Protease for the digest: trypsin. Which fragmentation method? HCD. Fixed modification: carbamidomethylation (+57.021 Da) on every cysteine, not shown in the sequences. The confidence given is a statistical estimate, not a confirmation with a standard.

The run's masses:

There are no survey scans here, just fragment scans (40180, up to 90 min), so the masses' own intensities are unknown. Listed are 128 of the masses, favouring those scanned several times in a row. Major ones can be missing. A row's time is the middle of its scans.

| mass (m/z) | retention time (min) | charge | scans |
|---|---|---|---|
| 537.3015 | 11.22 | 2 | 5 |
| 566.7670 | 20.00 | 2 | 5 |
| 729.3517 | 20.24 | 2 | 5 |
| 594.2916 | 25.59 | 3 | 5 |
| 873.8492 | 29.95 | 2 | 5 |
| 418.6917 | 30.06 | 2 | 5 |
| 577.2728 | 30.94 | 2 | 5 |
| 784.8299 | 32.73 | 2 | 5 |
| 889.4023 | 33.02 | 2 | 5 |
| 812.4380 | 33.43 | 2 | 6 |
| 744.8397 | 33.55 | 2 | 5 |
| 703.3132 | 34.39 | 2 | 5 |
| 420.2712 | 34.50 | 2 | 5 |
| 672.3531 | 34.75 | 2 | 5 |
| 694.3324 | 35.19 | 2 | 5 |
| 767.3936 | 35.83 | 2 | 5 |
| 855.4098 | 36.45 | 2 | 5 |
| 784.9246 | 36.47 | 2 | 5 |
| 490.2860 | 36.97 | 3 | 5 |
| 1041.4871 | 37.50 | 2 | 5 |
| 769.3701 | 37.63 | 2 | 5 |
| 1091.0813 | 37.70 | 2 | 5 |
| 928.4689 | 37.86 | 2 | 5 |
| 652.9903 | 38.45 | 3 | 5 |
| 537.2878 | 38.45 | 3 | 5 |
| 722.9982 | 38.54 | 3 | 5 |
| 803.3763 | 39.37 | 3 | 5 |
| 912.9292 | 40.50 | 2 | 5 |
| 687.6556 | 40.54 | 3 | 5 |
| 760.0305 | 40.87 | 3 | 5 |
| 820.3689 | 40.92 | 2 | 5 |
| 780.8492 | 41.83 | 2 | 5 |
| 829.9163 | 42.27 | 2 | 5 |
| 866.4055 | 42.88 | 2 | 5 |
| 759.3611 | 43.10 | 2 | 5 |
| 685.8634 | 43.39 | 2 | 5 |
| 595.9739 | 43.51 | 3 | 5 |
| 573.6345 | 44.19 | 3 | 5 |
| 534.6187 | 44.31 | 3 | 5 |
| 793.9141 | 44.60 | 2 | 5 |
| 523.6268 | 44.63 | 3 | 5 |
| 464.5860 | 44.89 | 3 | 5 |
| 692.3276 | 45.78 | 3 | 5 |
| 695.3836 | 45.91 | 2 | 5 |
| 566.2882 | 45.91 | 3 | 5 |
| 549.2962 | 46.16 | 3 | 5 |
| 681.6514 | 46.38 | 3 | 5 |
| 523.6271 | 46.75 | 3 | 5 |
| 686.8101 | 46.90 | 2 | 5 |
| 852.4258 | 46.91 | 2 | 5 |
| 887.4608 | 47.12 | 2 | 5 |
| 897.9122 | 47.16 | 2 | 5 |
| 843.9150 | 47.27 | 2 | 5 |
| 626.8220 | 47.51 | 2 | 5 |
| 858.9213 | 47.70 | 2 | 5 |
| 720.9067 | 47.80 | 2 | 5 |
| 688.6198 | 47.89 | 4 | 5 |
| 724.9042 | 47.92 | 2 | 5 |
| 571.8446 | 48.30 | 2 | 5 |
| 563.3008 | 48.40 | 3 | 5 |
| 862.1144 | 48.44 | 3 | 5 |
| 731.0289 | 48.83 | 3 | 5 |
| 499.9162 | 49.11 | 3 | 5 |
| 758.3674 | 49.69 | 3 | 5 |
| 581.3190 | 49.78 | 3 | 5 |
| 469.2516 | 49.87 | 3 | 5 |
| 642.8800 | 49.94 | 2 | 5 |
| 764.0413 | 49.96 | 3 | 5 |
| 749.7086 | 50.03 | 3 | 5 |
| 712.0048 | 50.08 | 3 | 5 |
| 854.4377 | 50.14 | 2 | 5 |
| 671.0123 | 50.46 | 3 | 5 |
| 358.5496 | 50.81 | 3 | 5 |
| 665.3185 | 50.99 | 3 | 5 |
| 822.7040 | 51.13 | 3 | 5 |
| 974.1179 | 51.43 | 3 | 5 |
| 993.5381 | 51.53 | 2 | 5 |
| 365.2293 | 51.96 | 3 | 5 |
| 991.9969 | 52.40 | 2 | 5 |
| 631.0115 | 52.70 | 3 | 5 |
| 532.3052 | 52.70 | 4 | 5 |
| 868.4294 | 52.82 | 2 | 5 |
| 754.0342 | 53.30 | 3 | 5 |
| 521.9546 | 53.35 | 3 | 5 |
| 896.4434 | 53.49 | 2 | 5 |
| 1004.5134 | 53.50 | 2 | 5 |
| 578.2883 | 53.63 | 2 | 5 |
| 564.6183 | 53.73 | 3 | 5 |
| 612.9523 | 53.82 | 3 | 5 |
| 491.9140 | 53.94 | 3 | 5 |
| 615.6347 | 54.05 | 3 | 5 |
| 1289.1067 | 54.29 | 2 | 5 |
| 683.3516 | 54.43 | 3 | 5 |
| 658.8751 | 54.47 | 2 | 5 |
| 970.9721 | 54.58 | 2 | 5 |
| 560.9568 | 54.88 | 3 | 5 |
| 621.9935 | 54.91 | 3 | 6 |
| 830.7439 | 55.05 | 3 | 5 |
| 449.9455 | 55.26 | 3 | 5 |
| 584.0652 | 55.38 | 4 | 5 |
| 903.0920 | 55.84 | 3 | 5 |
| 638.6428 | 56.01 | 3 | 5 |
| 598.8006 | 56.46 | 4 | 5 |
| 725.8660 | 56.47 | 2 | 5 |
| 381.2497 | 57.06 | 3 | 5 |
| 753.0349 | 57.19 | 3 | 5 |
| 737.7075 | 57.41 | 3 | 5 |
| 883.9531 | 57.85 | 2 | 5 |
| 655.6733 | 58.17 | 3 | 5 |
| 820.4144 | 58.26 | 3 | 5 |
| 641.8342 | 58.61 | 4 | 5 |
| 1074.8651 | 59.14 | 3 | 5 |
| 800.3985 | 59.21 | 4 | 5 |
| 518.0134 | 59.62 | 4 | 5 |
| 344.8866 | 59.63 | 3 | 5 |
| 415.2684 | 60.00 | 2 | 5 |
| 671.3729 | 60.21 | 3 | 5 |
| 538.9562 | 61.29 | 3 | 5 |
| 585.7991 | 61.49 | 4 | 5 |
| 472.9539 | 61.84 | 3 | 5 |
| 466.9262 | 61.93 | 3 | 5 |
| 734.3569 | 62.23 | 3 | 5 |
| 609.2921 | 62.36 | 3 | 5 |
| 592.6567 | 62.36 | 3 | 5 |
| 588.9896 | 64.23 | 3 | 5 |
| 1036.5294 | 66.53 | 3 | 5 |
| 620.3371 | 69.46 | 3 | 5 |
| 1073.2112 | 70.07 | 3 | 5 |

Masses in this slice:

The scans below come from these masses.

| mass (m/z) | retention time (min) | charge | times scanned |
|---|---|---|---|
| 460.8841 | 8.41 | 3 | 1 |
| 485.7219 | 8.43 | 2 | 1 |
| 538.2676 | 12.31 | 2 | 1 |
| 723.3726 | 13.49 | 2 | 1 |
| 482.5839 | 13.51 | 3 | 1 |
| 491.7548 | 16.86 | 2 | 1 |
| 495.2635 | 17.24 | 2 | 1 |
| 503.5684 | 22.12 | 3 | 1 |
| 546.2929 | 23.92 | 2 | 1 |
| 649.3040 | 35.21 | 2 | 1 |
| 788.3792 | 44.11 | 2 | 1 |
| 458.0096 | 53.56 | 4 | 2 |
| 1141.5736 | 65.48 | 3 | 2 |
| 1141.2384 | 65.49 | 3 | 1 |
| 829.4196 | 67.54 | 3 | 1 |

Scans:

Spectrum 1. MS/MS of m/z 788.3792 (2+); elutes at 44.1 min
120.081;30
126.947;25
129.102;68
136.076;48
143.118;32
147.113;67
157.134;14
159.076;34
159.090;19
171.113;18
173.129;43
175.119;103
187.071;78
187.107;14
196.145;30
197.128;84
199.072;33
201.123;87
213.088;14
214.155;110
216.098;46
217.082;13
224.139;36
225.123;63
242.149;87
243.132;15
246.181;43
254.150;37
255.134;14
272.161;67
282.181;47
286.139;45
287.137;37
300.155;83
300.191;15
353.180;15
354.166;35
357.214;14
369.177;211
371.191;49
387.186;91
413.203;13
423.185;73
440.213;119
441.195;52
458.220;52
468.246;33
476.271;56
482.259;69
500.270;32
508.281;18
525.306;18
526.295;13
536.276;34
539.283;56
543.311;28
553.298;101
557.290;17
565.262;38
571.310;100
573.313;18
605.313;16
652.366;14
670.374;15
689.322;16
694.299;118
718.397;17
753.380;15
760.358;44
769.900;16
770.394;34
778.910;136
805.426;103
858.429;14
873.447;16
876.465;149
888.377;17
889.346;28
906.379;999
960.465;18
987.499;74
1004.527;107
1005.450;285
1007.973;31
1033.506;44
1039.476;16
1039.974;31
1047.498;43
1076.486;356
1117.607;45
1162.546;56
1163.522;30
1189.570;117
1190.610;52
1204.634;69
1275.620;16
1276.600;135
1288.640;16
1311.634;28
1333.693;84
Sequence: DALSLAVPDETSSDR
Assignment confidence: 0.99
Peak annotations:
  143.118 int AV-CO
  159.076 a2
  171.113 int AV
  173.129 int LS-CO
  175.119 y1
  187.071 b2
  197.128 int VP
  201.123 int LS
  213.088 int PD
  272.161 a3
  300.155 b3
  369.177 b4-H2O
  387.186 b4
  441.195 int VPDE
  482.259 b5-H2O
  500.270 b5
  543.311 a6
  553.298 b6-H2O
  565.262 y5
  571.310 b6
  652.366 b7-H2O
  670.374 b7
  694.299 y6
  888.377 y8-H2O
  889.346 y8-NH3
  906.379 y8
  1005.450 y9
  1076.486 y10
  1189.570 y11
  1276.600 y12

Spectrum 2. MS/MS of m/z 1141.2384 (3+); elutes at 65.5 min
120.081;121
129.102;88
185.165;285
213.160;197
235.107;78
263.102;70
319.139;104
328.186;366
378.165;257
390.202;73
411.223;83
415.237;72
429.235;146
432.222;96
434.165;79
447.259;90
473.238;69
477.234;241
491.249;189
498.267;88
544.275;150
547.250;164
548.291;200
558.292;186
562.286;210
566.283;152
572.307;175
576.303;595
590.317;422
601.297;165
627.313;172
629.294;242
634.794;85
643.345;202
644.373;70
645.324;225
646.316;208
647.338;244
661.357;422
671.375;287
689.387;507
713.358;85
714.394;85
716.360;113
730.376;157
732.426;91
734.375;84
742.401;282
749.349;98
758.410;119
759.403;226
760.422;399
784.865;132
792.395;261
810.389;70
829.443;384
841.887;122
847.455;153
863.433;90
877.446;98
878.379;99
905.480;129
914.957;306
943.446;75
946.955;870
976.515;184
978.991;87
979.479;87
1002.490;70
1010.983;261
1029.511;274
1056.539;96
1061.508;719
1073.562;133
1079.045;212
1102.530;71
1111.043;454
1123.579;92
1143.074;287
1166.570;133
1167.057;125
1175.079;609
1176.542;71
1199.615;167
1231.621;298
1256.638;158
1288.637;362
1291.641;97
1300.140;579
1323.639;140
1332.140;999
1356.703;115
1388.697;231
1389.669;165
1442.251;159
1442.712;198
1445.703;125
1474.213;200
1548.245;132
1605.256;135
Sequence: VLDFGNISNLQVTQPLNATQSFRPGGGSGGM(ox)RS
Assignment confidence: 0.99
Peak annotations:
  120.081 imm(F)
  185.165 a2
  213.160 b2
  319.139 int FGN
  328.186 b3
  432.222 int FGNI
  434.165 int DFGN
  629.294 b6-NH3
  634.794 y13^2
  646.316 b6
  749.349 y15^2
  759.403 b7
  784.865 y16^2
  841.887 y17^2
  878.379 y10
  914.957 y19-CH4SO^2
  943.446 b9-NH3
  946.955 y19^2
  978.991 y20-CH4SO^2
  1010.983 y20^2
  1029.511 y21-CH4SO^2
  1056.539 b10-NH3
  1061.508 y21^2
  1073.562 b10
  1079.045 y22-CH4SO^2
  1102.530 y22-NH3^2
  1111.043 y22^2
  1143.074 y23-CH4SO^2
  1166.570 y23-NH3^2
  1175.079 y23^2
  1199.615 y24-CH4SO^2
  1231.621 y24^2
  1256.638 y25-CH4SO^2
  1288.637 y25^2
  1323.639 y26-NH3^2
  1332.140 y26^2
  1388.697 y27^2
  1445.703 y28^2
  1474.213 y29^2
  1605.256 y31^2

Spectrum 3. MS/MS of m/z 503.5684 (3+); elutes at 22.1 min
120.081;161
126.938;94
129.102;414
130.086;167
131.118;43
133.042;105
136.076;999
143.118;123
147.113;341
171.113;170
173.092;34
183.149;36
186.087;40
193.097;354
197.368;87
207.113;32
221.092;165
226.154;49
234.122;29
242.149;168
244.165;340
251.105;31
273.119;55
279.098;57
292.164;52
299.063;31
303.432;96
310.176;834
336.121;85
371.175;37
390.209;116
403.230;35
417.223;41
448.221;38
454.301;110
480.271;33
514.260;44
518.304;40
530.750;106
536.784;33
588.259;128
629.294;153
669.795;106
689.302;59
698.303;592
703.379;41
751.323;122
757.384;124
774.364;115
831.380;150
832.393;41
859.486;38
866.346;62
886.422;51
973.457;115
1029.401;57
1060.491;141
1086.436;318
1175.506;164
Sequence: IGYDSSEKGFDYK
Assignment confidence: 0.99
Peak annotations:
  120.081 imm(F)
  129.102 y1-H2O
  130.086 y1-NH3
  136.076 imm(Y)
  143.118 a2
  147.113 y1
  171.113 b2
  193.097 int GY-CO
  221.092 int GY
  279.098 int YD
  292.164 y2-H2O
  310.176 y2
  530.750 y9^2
  588.259 y10^2
  629.294 y5
  669.795 y11^2
  689.302 y12-H2O^2
  698.303 y12^2
  757.384 y6
  886.422 y7
  973.457 y8
  1060.491 y9
  1175.506 y10

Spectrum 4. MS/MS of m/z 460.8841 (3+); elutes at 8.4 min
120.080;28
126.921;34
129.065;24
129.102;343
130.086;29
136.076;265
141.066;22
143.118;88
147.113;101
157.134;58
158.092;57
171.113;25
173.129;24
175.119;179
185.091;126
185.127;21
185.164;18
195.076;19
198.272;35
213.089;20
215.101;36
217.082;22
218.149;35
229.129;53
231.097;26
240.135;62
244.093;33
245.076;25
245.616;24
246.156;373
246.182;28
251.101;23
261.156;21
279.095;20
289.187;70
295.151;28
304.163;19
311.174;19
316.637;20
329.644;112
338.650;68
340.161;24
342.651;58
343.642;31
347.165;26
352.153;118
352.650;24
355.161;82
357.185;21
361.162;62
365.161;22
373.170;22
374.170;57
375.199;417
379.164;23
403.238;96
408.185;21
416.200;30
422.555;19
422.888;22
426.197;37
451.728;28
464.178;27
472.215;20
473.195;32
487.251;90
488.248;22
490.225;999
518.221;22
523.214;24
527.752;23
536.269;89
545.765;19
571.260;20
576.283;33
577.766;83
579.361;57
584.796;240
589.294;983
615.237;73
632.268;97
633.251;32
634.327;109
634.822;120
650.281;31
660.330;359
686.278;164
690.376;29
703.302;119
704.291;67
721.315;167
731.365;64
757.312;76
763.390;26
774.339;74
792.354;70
Sequence: FWSNWAVEEGR
Assignment confidence: 0.45
Peak annotations:
  120.080 imm(F)
  158.092 y1-NH3
  175.119 y1
  245.616 y4^2
  295.151 y5^2
  472.215 y4-H2O
  473.195 y4-NH3
  490.225 y4
  589.294 y5
  660.330 y6
  703.302 b5-H2O
  721.315 b5
  774.339 b6-H2O
  792.354 b6

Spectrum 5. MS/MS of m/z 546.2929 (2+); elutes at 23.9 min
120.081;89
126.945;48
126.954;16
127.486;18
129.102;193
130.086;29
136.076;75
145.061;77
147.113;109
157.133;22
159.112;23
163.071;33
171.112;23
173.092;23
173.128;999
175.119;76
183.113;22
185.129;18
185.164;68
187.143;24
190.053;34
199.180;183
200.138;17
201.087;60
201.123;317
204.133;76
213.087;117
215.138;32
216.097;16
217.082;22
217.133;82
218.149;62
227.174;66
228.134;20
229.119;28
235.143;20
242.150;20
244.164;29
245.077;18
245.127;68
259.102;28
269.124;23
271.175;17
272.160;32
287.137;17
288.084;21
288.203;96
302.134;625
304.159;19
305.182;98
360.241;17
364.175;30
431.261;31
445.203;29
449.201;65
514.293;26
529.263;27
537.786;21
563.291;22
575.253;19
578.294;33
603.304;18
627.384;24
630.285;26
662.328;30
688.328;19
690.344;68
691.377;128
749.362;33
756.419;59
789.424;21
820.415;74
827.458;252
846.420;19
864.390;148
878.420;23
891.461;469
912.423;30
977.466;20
Sequence: TVAELM(ox)NIGK
Assignment confidence: 0.70
Other candidates: TVAELM(ox)NLGK [0.30]
Peak annotations for the leading candidate:
  129.102 y1-H2O
  130.086 y1-NH3
  147.113 y1
  173.128 a2
  183.113 b2-H2O
  201.123 b2
  204.133 y2
  244.164 a3
  272.160 b3
  431.261 y4
  514.293 b5
  537.786 precursor-NH3^2
  578.294 y5
  627.384 y6-CH4SO
  691.377 y6
  756.419 y7-CH4SO
  820.415 y7
  827.458 y8-CH4SO
  891.461 y8

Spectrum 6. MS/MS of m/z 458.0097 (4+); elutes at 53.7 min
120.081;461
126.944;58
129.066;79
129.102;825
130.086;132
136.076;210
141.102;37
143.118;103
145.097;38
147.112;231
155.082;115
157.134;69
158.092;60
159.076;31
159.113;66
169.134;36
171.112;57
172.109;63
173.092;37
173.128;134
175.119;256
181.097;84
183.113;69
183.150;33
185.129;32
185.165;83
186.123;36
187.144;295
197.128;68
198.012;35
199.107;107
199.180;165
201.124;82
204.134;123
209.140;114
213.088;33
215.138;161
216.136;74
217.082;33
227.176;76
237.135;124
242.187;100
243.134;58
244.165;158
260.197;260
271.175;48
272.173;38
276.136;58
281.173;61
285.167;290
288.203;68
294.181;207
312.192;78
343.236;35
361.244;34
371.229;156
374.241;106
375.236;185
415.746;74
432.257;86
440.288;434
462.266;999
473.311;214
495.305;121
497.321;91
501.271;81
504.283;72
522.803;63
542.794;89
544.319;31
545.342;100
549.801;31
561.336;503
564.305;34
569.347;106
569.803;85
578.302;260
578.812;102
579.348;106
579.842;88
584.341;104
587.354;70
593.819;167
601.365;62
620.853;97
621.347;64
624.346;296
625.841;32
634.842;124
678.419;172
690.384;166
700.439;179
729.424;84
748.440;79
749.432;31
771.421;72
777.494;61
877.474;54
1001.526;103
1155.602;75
Sequence: LKKTDQTDAPGIVSSLR
Assignment confidence: 0.98
Peak annotations:
  158.092 y1-NH3
  175.119 y1
  242.187 b2
  271.175 y2-NH3
  281.173 y5^2
  285.167 b5-NH3^2
  288.203 y2
  375.236 y3
  462.266 y4
  501.271 b9^2
  549.801 b10^2
  561.336 y5
  578.302 b11^2
  625.841 b12-H2O^2
  634.842 b12^2
  771.421 b15^2
  1001.526 b9
  1155.602 b11

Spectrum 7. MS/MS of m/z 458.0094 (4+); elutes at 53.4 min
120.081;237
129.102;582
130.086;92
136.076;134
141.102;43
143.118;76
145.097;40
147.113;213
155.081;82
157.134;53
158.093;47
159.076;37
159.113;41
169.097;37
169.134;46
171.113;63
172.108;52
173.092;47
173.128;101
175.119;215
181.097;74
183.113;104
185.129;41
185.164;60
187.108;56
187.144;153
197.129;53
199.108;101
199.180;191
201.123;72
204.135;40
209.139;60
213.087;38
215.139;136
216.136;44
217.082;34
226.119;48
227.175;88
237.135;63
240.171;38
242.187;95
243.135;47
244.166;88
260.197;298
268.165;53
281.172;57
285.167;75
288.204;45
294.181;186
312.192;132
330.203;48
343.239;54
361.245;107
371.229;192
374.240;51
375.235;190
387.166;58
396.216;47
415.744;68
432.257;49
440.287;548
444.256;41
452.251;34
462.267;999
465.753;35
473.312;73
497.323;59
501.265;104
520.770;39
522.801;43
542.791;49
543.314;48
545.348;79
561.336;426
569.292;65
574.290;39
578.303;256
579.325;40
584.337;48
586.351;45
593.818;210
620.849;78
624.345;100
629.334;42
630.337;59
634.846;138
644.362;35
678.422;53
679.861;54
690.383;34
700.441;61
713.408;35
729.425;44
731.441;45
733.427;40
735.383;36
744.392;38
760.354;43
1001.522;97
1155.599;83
The same precursor as scan 6 and at about the same time. The peaks in common include that scan's b11^2, b12^2, y1, y2, y3, y4, y5 and y5^2.
Sequence: LKKTDQTDAPGIVSSLR
Assignment confidence: 0.98
Peak annotations:
  158.093 y1-NH3
  175.119 y1
  226.119 int APG
  242.187 b2
  268.165 int PGI
  281.172 y5^2
  285.167 b5-NH3^2
  288.204 y2
  375.235 y3
  444.256 y4-H2O
  462.267 y4
  465.753 b8^2
  501.265 b9^2
  561.336 y5
  578.303 b11^2
  586.351 b5
  634.846 b12^2
  731.441 y7
  1001.522 b9
  1155.599 b11

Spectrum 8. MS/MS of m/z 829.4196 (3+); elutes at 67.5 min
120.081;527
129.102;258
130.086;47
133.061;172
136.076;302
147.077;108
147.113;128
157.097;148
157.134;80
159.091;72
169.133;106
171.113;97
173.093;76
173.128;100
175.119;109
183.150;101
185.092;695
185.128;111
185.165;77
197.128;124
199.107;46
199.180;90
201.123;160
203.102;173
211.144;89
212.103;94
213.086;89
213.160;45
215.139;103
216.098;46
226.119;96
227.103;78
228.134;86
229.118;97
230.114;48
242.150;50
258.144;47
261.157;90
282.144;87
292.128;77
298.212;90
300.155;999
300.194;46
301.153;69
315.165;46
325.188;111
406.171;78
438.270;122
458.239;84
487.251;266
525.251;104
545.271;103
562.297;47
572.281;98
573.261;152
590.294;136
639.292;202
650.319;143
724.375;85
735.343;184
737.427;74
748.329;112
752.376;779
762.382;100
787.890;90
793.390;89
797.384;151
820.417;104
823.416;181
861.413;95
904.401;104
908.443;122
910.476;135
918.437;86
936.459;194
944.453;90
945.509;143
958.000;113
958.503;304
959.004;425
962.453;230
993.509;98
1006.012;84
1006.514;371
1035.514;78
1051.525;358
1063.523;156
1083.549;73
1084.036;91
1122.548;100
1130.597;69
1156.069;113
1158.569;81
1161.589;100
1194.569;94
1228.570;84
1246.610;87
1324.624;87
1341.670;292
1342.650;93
Sequence: RGEEFEITPVSSELLFYPENK via the M+2 peak
Assignment confidence: 0.99
Peak annotations:
  120.081 imm(F)
  129.102 y1-H2O
  130.086 y1-NH3
  136.076 imm(Y)
  147.113 y1
  261.157 y2
  487.251 y4
  650.319 y5
  748.329 b6
  787.890 b14^2
  797.384 y6
  861.413 b7
  910.476 y7
  944.453 b8-H2O
  962.453 b8
  1006.514 y8-NH3
  1156.069 y20-NH3^2
  1158.569 b10

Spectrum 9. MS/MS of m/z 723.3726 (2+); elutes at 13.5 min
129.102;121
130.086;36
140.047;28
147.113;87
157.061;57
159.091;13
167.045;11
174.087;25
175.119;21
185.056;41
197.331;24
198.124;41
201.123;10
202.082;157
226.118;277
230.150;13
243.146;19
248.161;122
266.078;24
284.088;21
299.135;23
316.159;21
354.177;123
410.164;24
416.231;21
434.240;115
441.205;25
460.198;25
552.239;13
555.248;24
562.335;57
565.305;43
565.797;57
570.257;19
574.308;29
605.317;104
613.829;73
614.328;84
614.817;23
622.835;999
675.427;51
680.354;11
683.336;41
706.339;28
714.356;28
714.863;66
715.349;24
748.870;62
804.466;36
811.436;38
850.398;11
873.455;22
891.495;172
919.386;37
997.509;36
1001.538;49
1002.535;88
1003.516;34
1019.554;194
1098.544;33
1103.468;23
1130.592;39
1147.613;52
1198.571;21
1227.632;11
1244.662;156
Sequence: SNPQQSELKWTK
Assignment confidence: 0.99
Peak annotations:
  129.102 y1-H2O
  130.086 y1-NH3
  147.113 y1
  159.091 imm(W)
  174.087 a2
  185.056 b2-NH3
  198.124 int PQ-CO
  202.082 b2
  226.118 int PQ
  230.150 y2-H2O
  248.161 y2
  299.135 b3
  354.177 int PQQ
  410.164 b4-NH3
  416.231 y3-H2O
  434.240 y3
  555.248 b5
  562.335 y4
  565.305 y9-H2O^2
  565.797 y9-NH3^2
  574.308 y9^2
  613.829 y10-H2O^2
  614.328 y10-NH3^2
  622.835 y10^2
  683.336 int PQQSEL
  714.863 precursor-NH3^2
  804.466 y6
  891.495 y7
  1001.538 y8-H2O
  1002.535 y8-NH3
  1019.554 y8
  1130.592 y9-NH3
  1147.613 y9
  1227.632 y10-NH3
  1244.662 y10

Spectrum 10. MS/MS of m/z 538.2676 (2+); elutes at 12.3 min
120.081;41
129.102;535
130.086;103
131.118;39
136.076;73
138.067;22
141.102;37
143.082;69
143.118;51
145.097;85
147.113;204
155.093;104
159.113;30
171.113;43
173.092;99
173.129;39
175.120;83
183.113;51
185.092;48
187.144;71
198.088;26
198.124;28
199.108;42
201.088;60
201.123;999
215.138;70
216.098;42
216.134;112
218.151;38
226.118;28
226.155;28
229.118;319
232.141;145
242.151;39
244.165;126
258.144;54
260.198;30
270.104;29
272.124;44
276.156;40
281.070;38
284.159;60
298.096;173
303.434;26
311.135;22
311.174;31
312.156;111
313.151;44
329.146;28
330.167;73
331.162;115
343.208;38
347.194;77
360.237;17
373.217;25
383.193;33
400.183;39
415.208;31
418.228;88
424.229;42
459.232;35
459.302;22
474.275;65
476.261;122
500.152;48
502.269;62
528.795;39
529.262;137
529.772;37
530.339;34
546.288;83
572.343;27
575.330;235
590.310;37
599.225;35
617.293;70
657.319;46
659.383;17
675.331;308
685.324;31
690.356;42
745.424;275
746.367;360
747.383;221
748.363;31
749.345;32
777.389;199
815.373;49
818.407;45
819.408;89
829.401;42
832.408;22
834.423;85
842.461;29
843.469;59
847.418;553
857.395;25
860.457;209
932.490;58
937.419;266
Sequence: DLTAEQAAEK
Assignment confidence: 0.99
Peak annotations:
  129.102 y1-H2O
  130.086 y1-NH3
  147.113 y1
  201.123 a2
  229.118 b2
  258.144 y2-H2O
  272.124 int AAE
  276.156 y2
  311.135 int AEQ-H2O
  312.156 b3-H2O
  329.146 int AEQ
  330.167 b3
  347.194 y3
  383.193 b4-H2O
  400.183 int AEQA
  415.208 y8-H2O^2
  418.228 y4
  529.262 precursor-H2O^2
  546.288 y5
  657.319 y6-H2O
  675.331 y6
  746.367 y7
  829.401 y8-H2O
  847.418 y8

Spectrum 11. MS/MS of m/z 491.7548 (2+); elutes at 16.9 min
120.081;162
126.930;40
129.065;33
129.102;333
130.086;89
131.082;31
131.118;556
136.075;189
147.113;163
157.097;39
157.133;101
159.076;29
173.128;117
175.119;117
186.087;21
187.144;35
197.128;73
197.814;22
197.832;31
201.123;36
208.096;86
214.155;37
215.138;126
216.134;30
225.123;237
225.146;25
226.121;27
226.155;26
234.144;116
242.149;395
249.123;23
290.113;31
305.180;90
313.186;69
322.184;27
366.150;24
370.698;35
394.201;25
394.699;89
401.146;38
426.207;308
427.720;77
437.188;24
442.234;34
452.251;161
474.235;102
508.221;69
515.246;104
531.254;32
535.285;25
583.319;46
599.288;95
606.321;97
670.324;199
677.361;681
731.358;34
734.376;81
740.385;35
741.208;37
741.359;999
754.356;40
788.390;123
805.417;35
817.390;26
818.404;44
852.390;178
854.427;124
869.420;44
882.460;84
Sequence: LQAAM(ox)FASK
Assignment confidence: 0.99
Peak annotations:
  120.081 imm(F)
  129.102 y1-H2O
  130.086 y1-NH3
  131.082 int AS-CO
  147.113 y1
  159.076 int AS
  214.155 a2
  216.134 y2-H2O
  225.123 b2-NH3
  234.144 y2
  242.149 b2
  305.180 y3
  313.186 b3
  366.150 int AM(ox)F
  426.207 y8-H2O^2
  452.251 y4
  531.254 b5
  535.285 y5-CH4SO
  599.288 y5
  606.321 y6-CH4SO
  670.324 y6
  677.361 y7-CH4SO
  731.358 b7-H2O
  741.359 y7
  805.417 y8-CH4SO
  852.390 y8-NH3
  869.420 y8

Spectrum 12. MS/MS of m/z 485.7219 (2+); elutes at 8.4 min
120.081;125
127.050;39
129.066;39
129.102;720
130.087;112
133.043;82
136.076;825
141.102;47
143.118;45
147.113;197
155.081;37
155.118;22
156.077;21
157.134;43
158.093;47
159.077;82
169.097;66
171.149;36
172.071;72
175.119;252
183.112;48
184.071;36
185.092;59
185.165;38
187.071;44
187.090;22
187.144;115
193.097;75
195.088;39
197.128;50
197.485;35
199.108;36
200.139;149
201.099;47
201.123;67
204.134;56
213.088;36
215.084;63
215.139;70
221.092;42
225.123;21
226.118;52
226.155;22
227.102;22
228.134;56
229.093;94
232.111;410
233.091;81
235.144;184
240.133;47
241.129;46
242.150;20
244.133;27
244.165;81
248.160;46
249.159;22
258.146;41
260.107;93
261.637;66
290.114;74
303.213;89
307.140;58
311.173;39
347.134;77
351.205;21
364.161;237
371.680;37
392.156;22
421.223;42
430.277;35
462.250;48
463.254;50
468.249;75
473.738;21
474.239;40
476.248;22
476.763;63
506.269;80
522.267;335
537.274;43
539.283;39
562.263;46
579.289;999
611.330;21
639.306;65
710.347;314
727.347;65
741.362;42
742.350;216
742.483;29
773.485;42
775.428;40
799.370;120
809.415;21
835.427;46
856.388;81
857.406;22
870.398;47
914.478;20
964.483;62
Sequence: GGGGYGPSYR
Assignment confidence: 0.99
Peak annotations:
  136.076 imm(Y)
  158.093 y1-NH3
  172.071 b3
  175.119 y1
  201.099 a4
  229.093 b4
  364.161 a5
  371.680 y6^2
  392.156 b5
  522.267 y4
  562.263 y5-NH3
  579.289 y5
  742.350 y6
  799.370 y7
  856.388 y8

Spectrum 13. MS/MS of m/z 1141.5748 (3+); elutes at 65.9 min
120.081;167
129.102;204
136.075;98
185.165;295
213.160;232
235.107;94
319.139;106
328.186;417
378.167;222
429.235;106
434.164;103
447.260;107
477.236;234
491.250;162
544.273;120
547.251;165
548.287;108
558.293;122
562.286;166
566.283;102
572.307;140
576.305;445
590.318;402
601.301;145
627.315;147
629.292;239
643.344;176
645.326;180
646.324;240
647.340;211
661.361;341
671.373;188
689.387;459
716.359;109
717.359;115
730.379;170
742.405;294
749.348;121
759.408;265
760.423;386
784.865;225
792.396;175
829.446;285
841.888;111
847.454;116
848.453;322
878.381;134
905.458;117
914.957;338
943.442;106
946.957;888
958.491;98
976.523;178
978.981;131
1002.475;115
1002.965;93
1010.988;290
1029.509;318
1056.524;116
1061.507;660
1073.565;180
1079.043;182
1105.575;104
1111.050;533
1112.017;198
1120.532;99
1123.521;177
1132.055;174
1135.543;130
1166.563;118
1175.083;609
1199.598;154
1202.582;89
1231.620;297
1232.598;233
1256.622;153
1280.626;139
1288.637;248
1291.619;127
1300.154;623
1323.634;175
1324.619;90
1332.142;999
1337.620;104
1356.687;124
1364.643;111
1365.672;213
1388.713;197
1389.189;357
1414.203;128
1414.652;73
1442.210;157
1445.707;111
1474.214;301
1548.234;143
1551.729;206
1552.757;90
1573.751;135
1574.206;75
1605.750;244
Sequence: VLDFGNISNLQVTQPLNATQSFRPGGGSGGM(ox)RS via the M+1 peak
Assignment confidence: 0.70
Other candidates: VLDFGNISNLQVTQPLNATQSFRP(ox)GGGSGGMRS via the M+1 peak [0.25]
Peak annotations for the leading candidate:
  120.081 imm(F)
  185.165 a2
  213.160 b2
  319.139 int FGN
  328.186 b3
  434.164 int DFGN
  629.292 b6-NH3
  646.324 b6
  749.348 y15^2
  759.408 b7
  784.865 y16^2
  841.888 y17^2
  878.381 y10
  914.957 y19-CH4SO^2
  943.442 b9-NH3
  946.957 y19^2
  978.981 y20-CH4SO^2
  1002.475 y20-NH3^2
  1010.988 y20^2
  1029.509 y21-CH4SO^2
  1056.524 b10-NH3
  1061.507 y21^2
  1073.565 b10
  1079.043 y22-CH4SO^2
  1111.050 y22^2
  1135.543 precursor-NH3^3
  1166.563 y23-NH3^2
  1175.083 y23^2
  1231.620 y24^2
  1288.637 y25^2
  1300.154 y26-CH4SO^2
  1323.634 y26-NH3^2
  1332.142 y26^2
  1356.687 y27-CH4SO^2
  1388.713 y27^2
  1445.707 y28^2
  1474.214 y29^2

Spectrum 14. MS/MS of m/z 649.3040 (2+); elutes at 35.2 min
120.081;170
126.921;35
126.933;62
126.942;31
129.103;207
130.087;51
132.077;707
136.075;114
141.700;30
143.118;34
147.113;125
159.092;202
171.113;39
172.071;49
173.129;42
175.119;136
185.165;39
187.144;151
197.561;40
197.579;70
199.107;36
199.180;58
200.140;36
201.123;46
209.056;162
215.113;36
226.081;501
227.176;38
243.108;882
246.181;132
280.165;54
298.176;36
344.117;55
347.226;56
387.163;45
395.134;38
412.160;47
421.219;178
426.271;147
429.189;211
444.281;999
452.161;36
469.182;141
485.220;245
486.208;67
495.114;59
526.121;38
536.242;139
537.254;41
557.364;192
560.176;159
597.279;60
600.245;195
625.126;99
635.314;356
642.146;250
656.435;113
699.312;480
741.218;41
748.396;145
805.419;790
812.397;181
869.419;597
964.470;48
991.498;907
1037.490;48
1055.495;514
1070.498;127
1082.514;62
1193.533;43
Sequence: NQWGIVDYM(ox)R
Assignment confidence: 0.99
Peak annotations:
  136.075 imm(Y)
  159.092 imm(W)
  175.119 y1
  215.113 a2
  226.081 b2-NH3
  243.108 b2
  412.160 b3-NH3
  421.219 y3-CH4SO
  429.189 b3
  469.182 b4-NH3
  485.220 y3
  486.208 b4
  536.242 y4-CH4SO
  600.245 y4
  635.314 y5-CH4SO
  699.312 y5
  748.396 y6-CH4SO
  805.419 y7-CH4SO
  812.397 y6
  869.419 y7
  991.498 y8-CH4SO
  1037.490 y8-H2O
  1055.495 y8

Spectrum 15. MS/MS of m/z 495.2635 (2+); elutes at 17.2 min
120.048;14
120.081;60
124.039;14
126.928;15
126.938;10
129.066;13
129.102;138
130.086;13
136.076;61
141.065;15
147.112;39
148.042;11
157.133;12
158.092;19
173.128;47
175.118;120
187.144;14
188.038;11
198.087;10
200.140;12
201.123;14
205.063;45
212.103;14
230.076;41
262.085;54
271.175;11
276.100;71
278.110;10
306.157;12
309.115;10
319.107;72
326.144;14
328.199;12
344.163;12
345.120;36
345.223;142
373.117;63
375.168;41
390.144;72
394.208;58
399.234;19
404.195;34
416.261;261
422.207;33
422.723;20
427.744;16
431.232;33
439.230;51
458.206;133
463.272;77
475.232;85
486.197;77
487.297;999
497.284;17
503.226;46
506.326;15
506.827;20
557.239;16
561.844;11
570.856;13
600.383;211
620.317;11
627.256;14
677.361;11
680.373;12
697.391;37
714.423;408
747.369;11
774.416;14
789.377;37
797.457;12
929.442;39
Sequence: AGM(ox)NIAAGLR
Assignment confidence: 0.99
Peak annotations:
  129.066 b2
  158.092 y1-NH3
  175.118 y1
  205.063 int GM(ox)
  212.103 b3-CH4SO
  262.085 int M(ox)N
  271.175 y2-NH3
  276.100 b3
  319.107 int GM(ox)N
  326.144 b4-CH4SO
  328.199 y3-NH3
  345.223 y3
  373.117 b4-NH3
  375.168 int M(ox)NI
  390.144 b4
  399.234 y4-NH3
  416.261 y4
  422.723 y8-NH3^2
  431.232 y8^2
  439.230 b5-CH4SO
  475.232 a5
  486.197 b5-NH3
  487.297 y5
  503.226 b5
  557.239 b6-NH3
  600.383 y6
  697.391 y7-NH3
  714.423 y7
  797.457 y8-CH4SO

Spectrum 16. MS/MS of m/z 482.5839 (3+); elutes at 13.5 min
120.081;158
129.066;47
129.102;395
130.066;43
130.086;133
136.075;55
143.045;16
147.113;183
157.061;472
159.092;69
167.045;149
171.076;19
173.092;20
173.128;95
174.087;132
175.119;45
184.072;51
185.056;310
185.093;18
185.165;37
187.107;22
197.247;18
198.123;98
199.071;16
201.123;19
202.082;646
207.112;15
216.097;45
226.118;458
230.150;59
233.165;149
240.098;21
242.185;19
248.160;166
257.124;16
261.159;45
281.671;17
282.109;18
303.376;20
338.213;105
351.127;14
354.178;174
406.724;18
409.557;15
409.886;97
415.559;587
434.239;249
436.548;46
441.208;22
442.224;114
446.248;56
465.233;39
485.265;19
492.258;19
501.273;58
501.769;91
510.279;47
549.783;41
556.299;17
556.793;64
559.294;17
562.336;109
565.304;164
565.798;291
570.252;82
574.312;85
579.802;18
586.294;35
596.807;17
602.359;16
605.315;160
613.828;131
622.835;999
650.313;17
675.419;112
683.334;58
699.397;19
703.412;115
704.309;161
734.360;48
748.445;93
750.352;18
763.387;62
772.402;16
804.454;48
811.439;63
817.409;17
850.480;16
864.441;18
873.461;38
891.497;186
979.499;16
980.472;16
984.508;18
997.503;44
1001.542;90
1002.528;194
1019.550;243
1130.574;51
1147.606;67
Same neutral mass as scan 9, at another charge and at about the same time. Recurring here: that scan's y3, y4, y6, y7, y8, y9, y9^2 and y10^2.
Sequence: SNPQQSELKWTK
Assignment confidence: 0.99
Peak annotations:
  129.102 y1-H2O
  130.086 y1-NH3
  147.113 y1
  159.092 imm(W)
  174.087 a2
  184.072 b2-H2O
  185.056 b2-NH3
  198.123 int PQ-CO
  202.082 b2
  216.097 int QS
  226.118 int PQ
  230.150 y2-H2O
  242.185 int LK
  248.160 y2
  257.124 int QQ
  281.671 y4^2
  282.109 b3-NH3
  338.213 y5^2
  354.178 int PQQ
  415.559 y10^3
  434.239 y3
  441.208 int PQQS
  446.248 y7^2
  501.273 y8-H2O^2
  501.769 y8-NH3^2
  510.279 y8^2
  562.336 y4
  565.304 y9-H2O^2
  565.798 y9-NH3^2
  570.252 int PQQSE
  574.312 y9^2
  613.828 y10-H2O^2
  622.835 y10^2
  650.313 b11^2
  675.419 y5
  683.334 int PQQSEL
  804.454 y6
  891.497 y7
  1001.542 y8-H2O
  1002.528 y8-NH3
  1019.550 y8
  1130.574 y9-NH3
  1147.606 y9

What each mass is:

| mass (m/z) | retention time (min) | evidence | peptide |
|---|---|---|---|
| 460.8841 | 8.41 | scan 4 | FWSNWAVEEGR (only a guess) |
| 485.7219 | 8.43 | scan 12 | GGGGYGPSYR |
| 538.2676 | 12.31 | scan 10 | DLTAEQAAEK |
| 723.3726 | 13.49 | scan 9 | SNPQQSELKWTK |
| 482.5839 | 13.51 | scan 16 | SNPQQSELKWTK |
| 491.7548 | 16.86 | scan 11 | LQAAM(ox)FASK |
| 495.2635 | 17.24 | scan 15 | AGM(ox)NIAAGLR |
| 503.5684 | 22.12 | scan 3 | IGYDSSEKGFDYK |
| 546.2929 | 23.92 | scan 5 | TVAELM(ox)NIGK (I or L uncertain) |
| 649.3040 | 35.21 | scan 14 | NQWGIVDYM(ox)R |
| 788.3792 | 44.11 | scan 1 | DALSLAVPDETSSDR |
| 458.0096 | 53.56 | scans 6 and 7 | LKKTDQTDAPGIVSSLR |
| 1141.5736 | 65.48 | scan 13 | VLDFGNISNLQVTQPLNATQSFRPGGGSGGM(ox)RS via the M+1 peak (site uncertain) |
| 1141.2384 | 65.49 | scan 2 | VLDFGNISNLQVTQPLNATQSFRPGGGSGGM(ox)RS |
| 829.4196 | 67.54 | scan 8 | RGEEFEITPVSSELLFYPENK via the M+2 peak |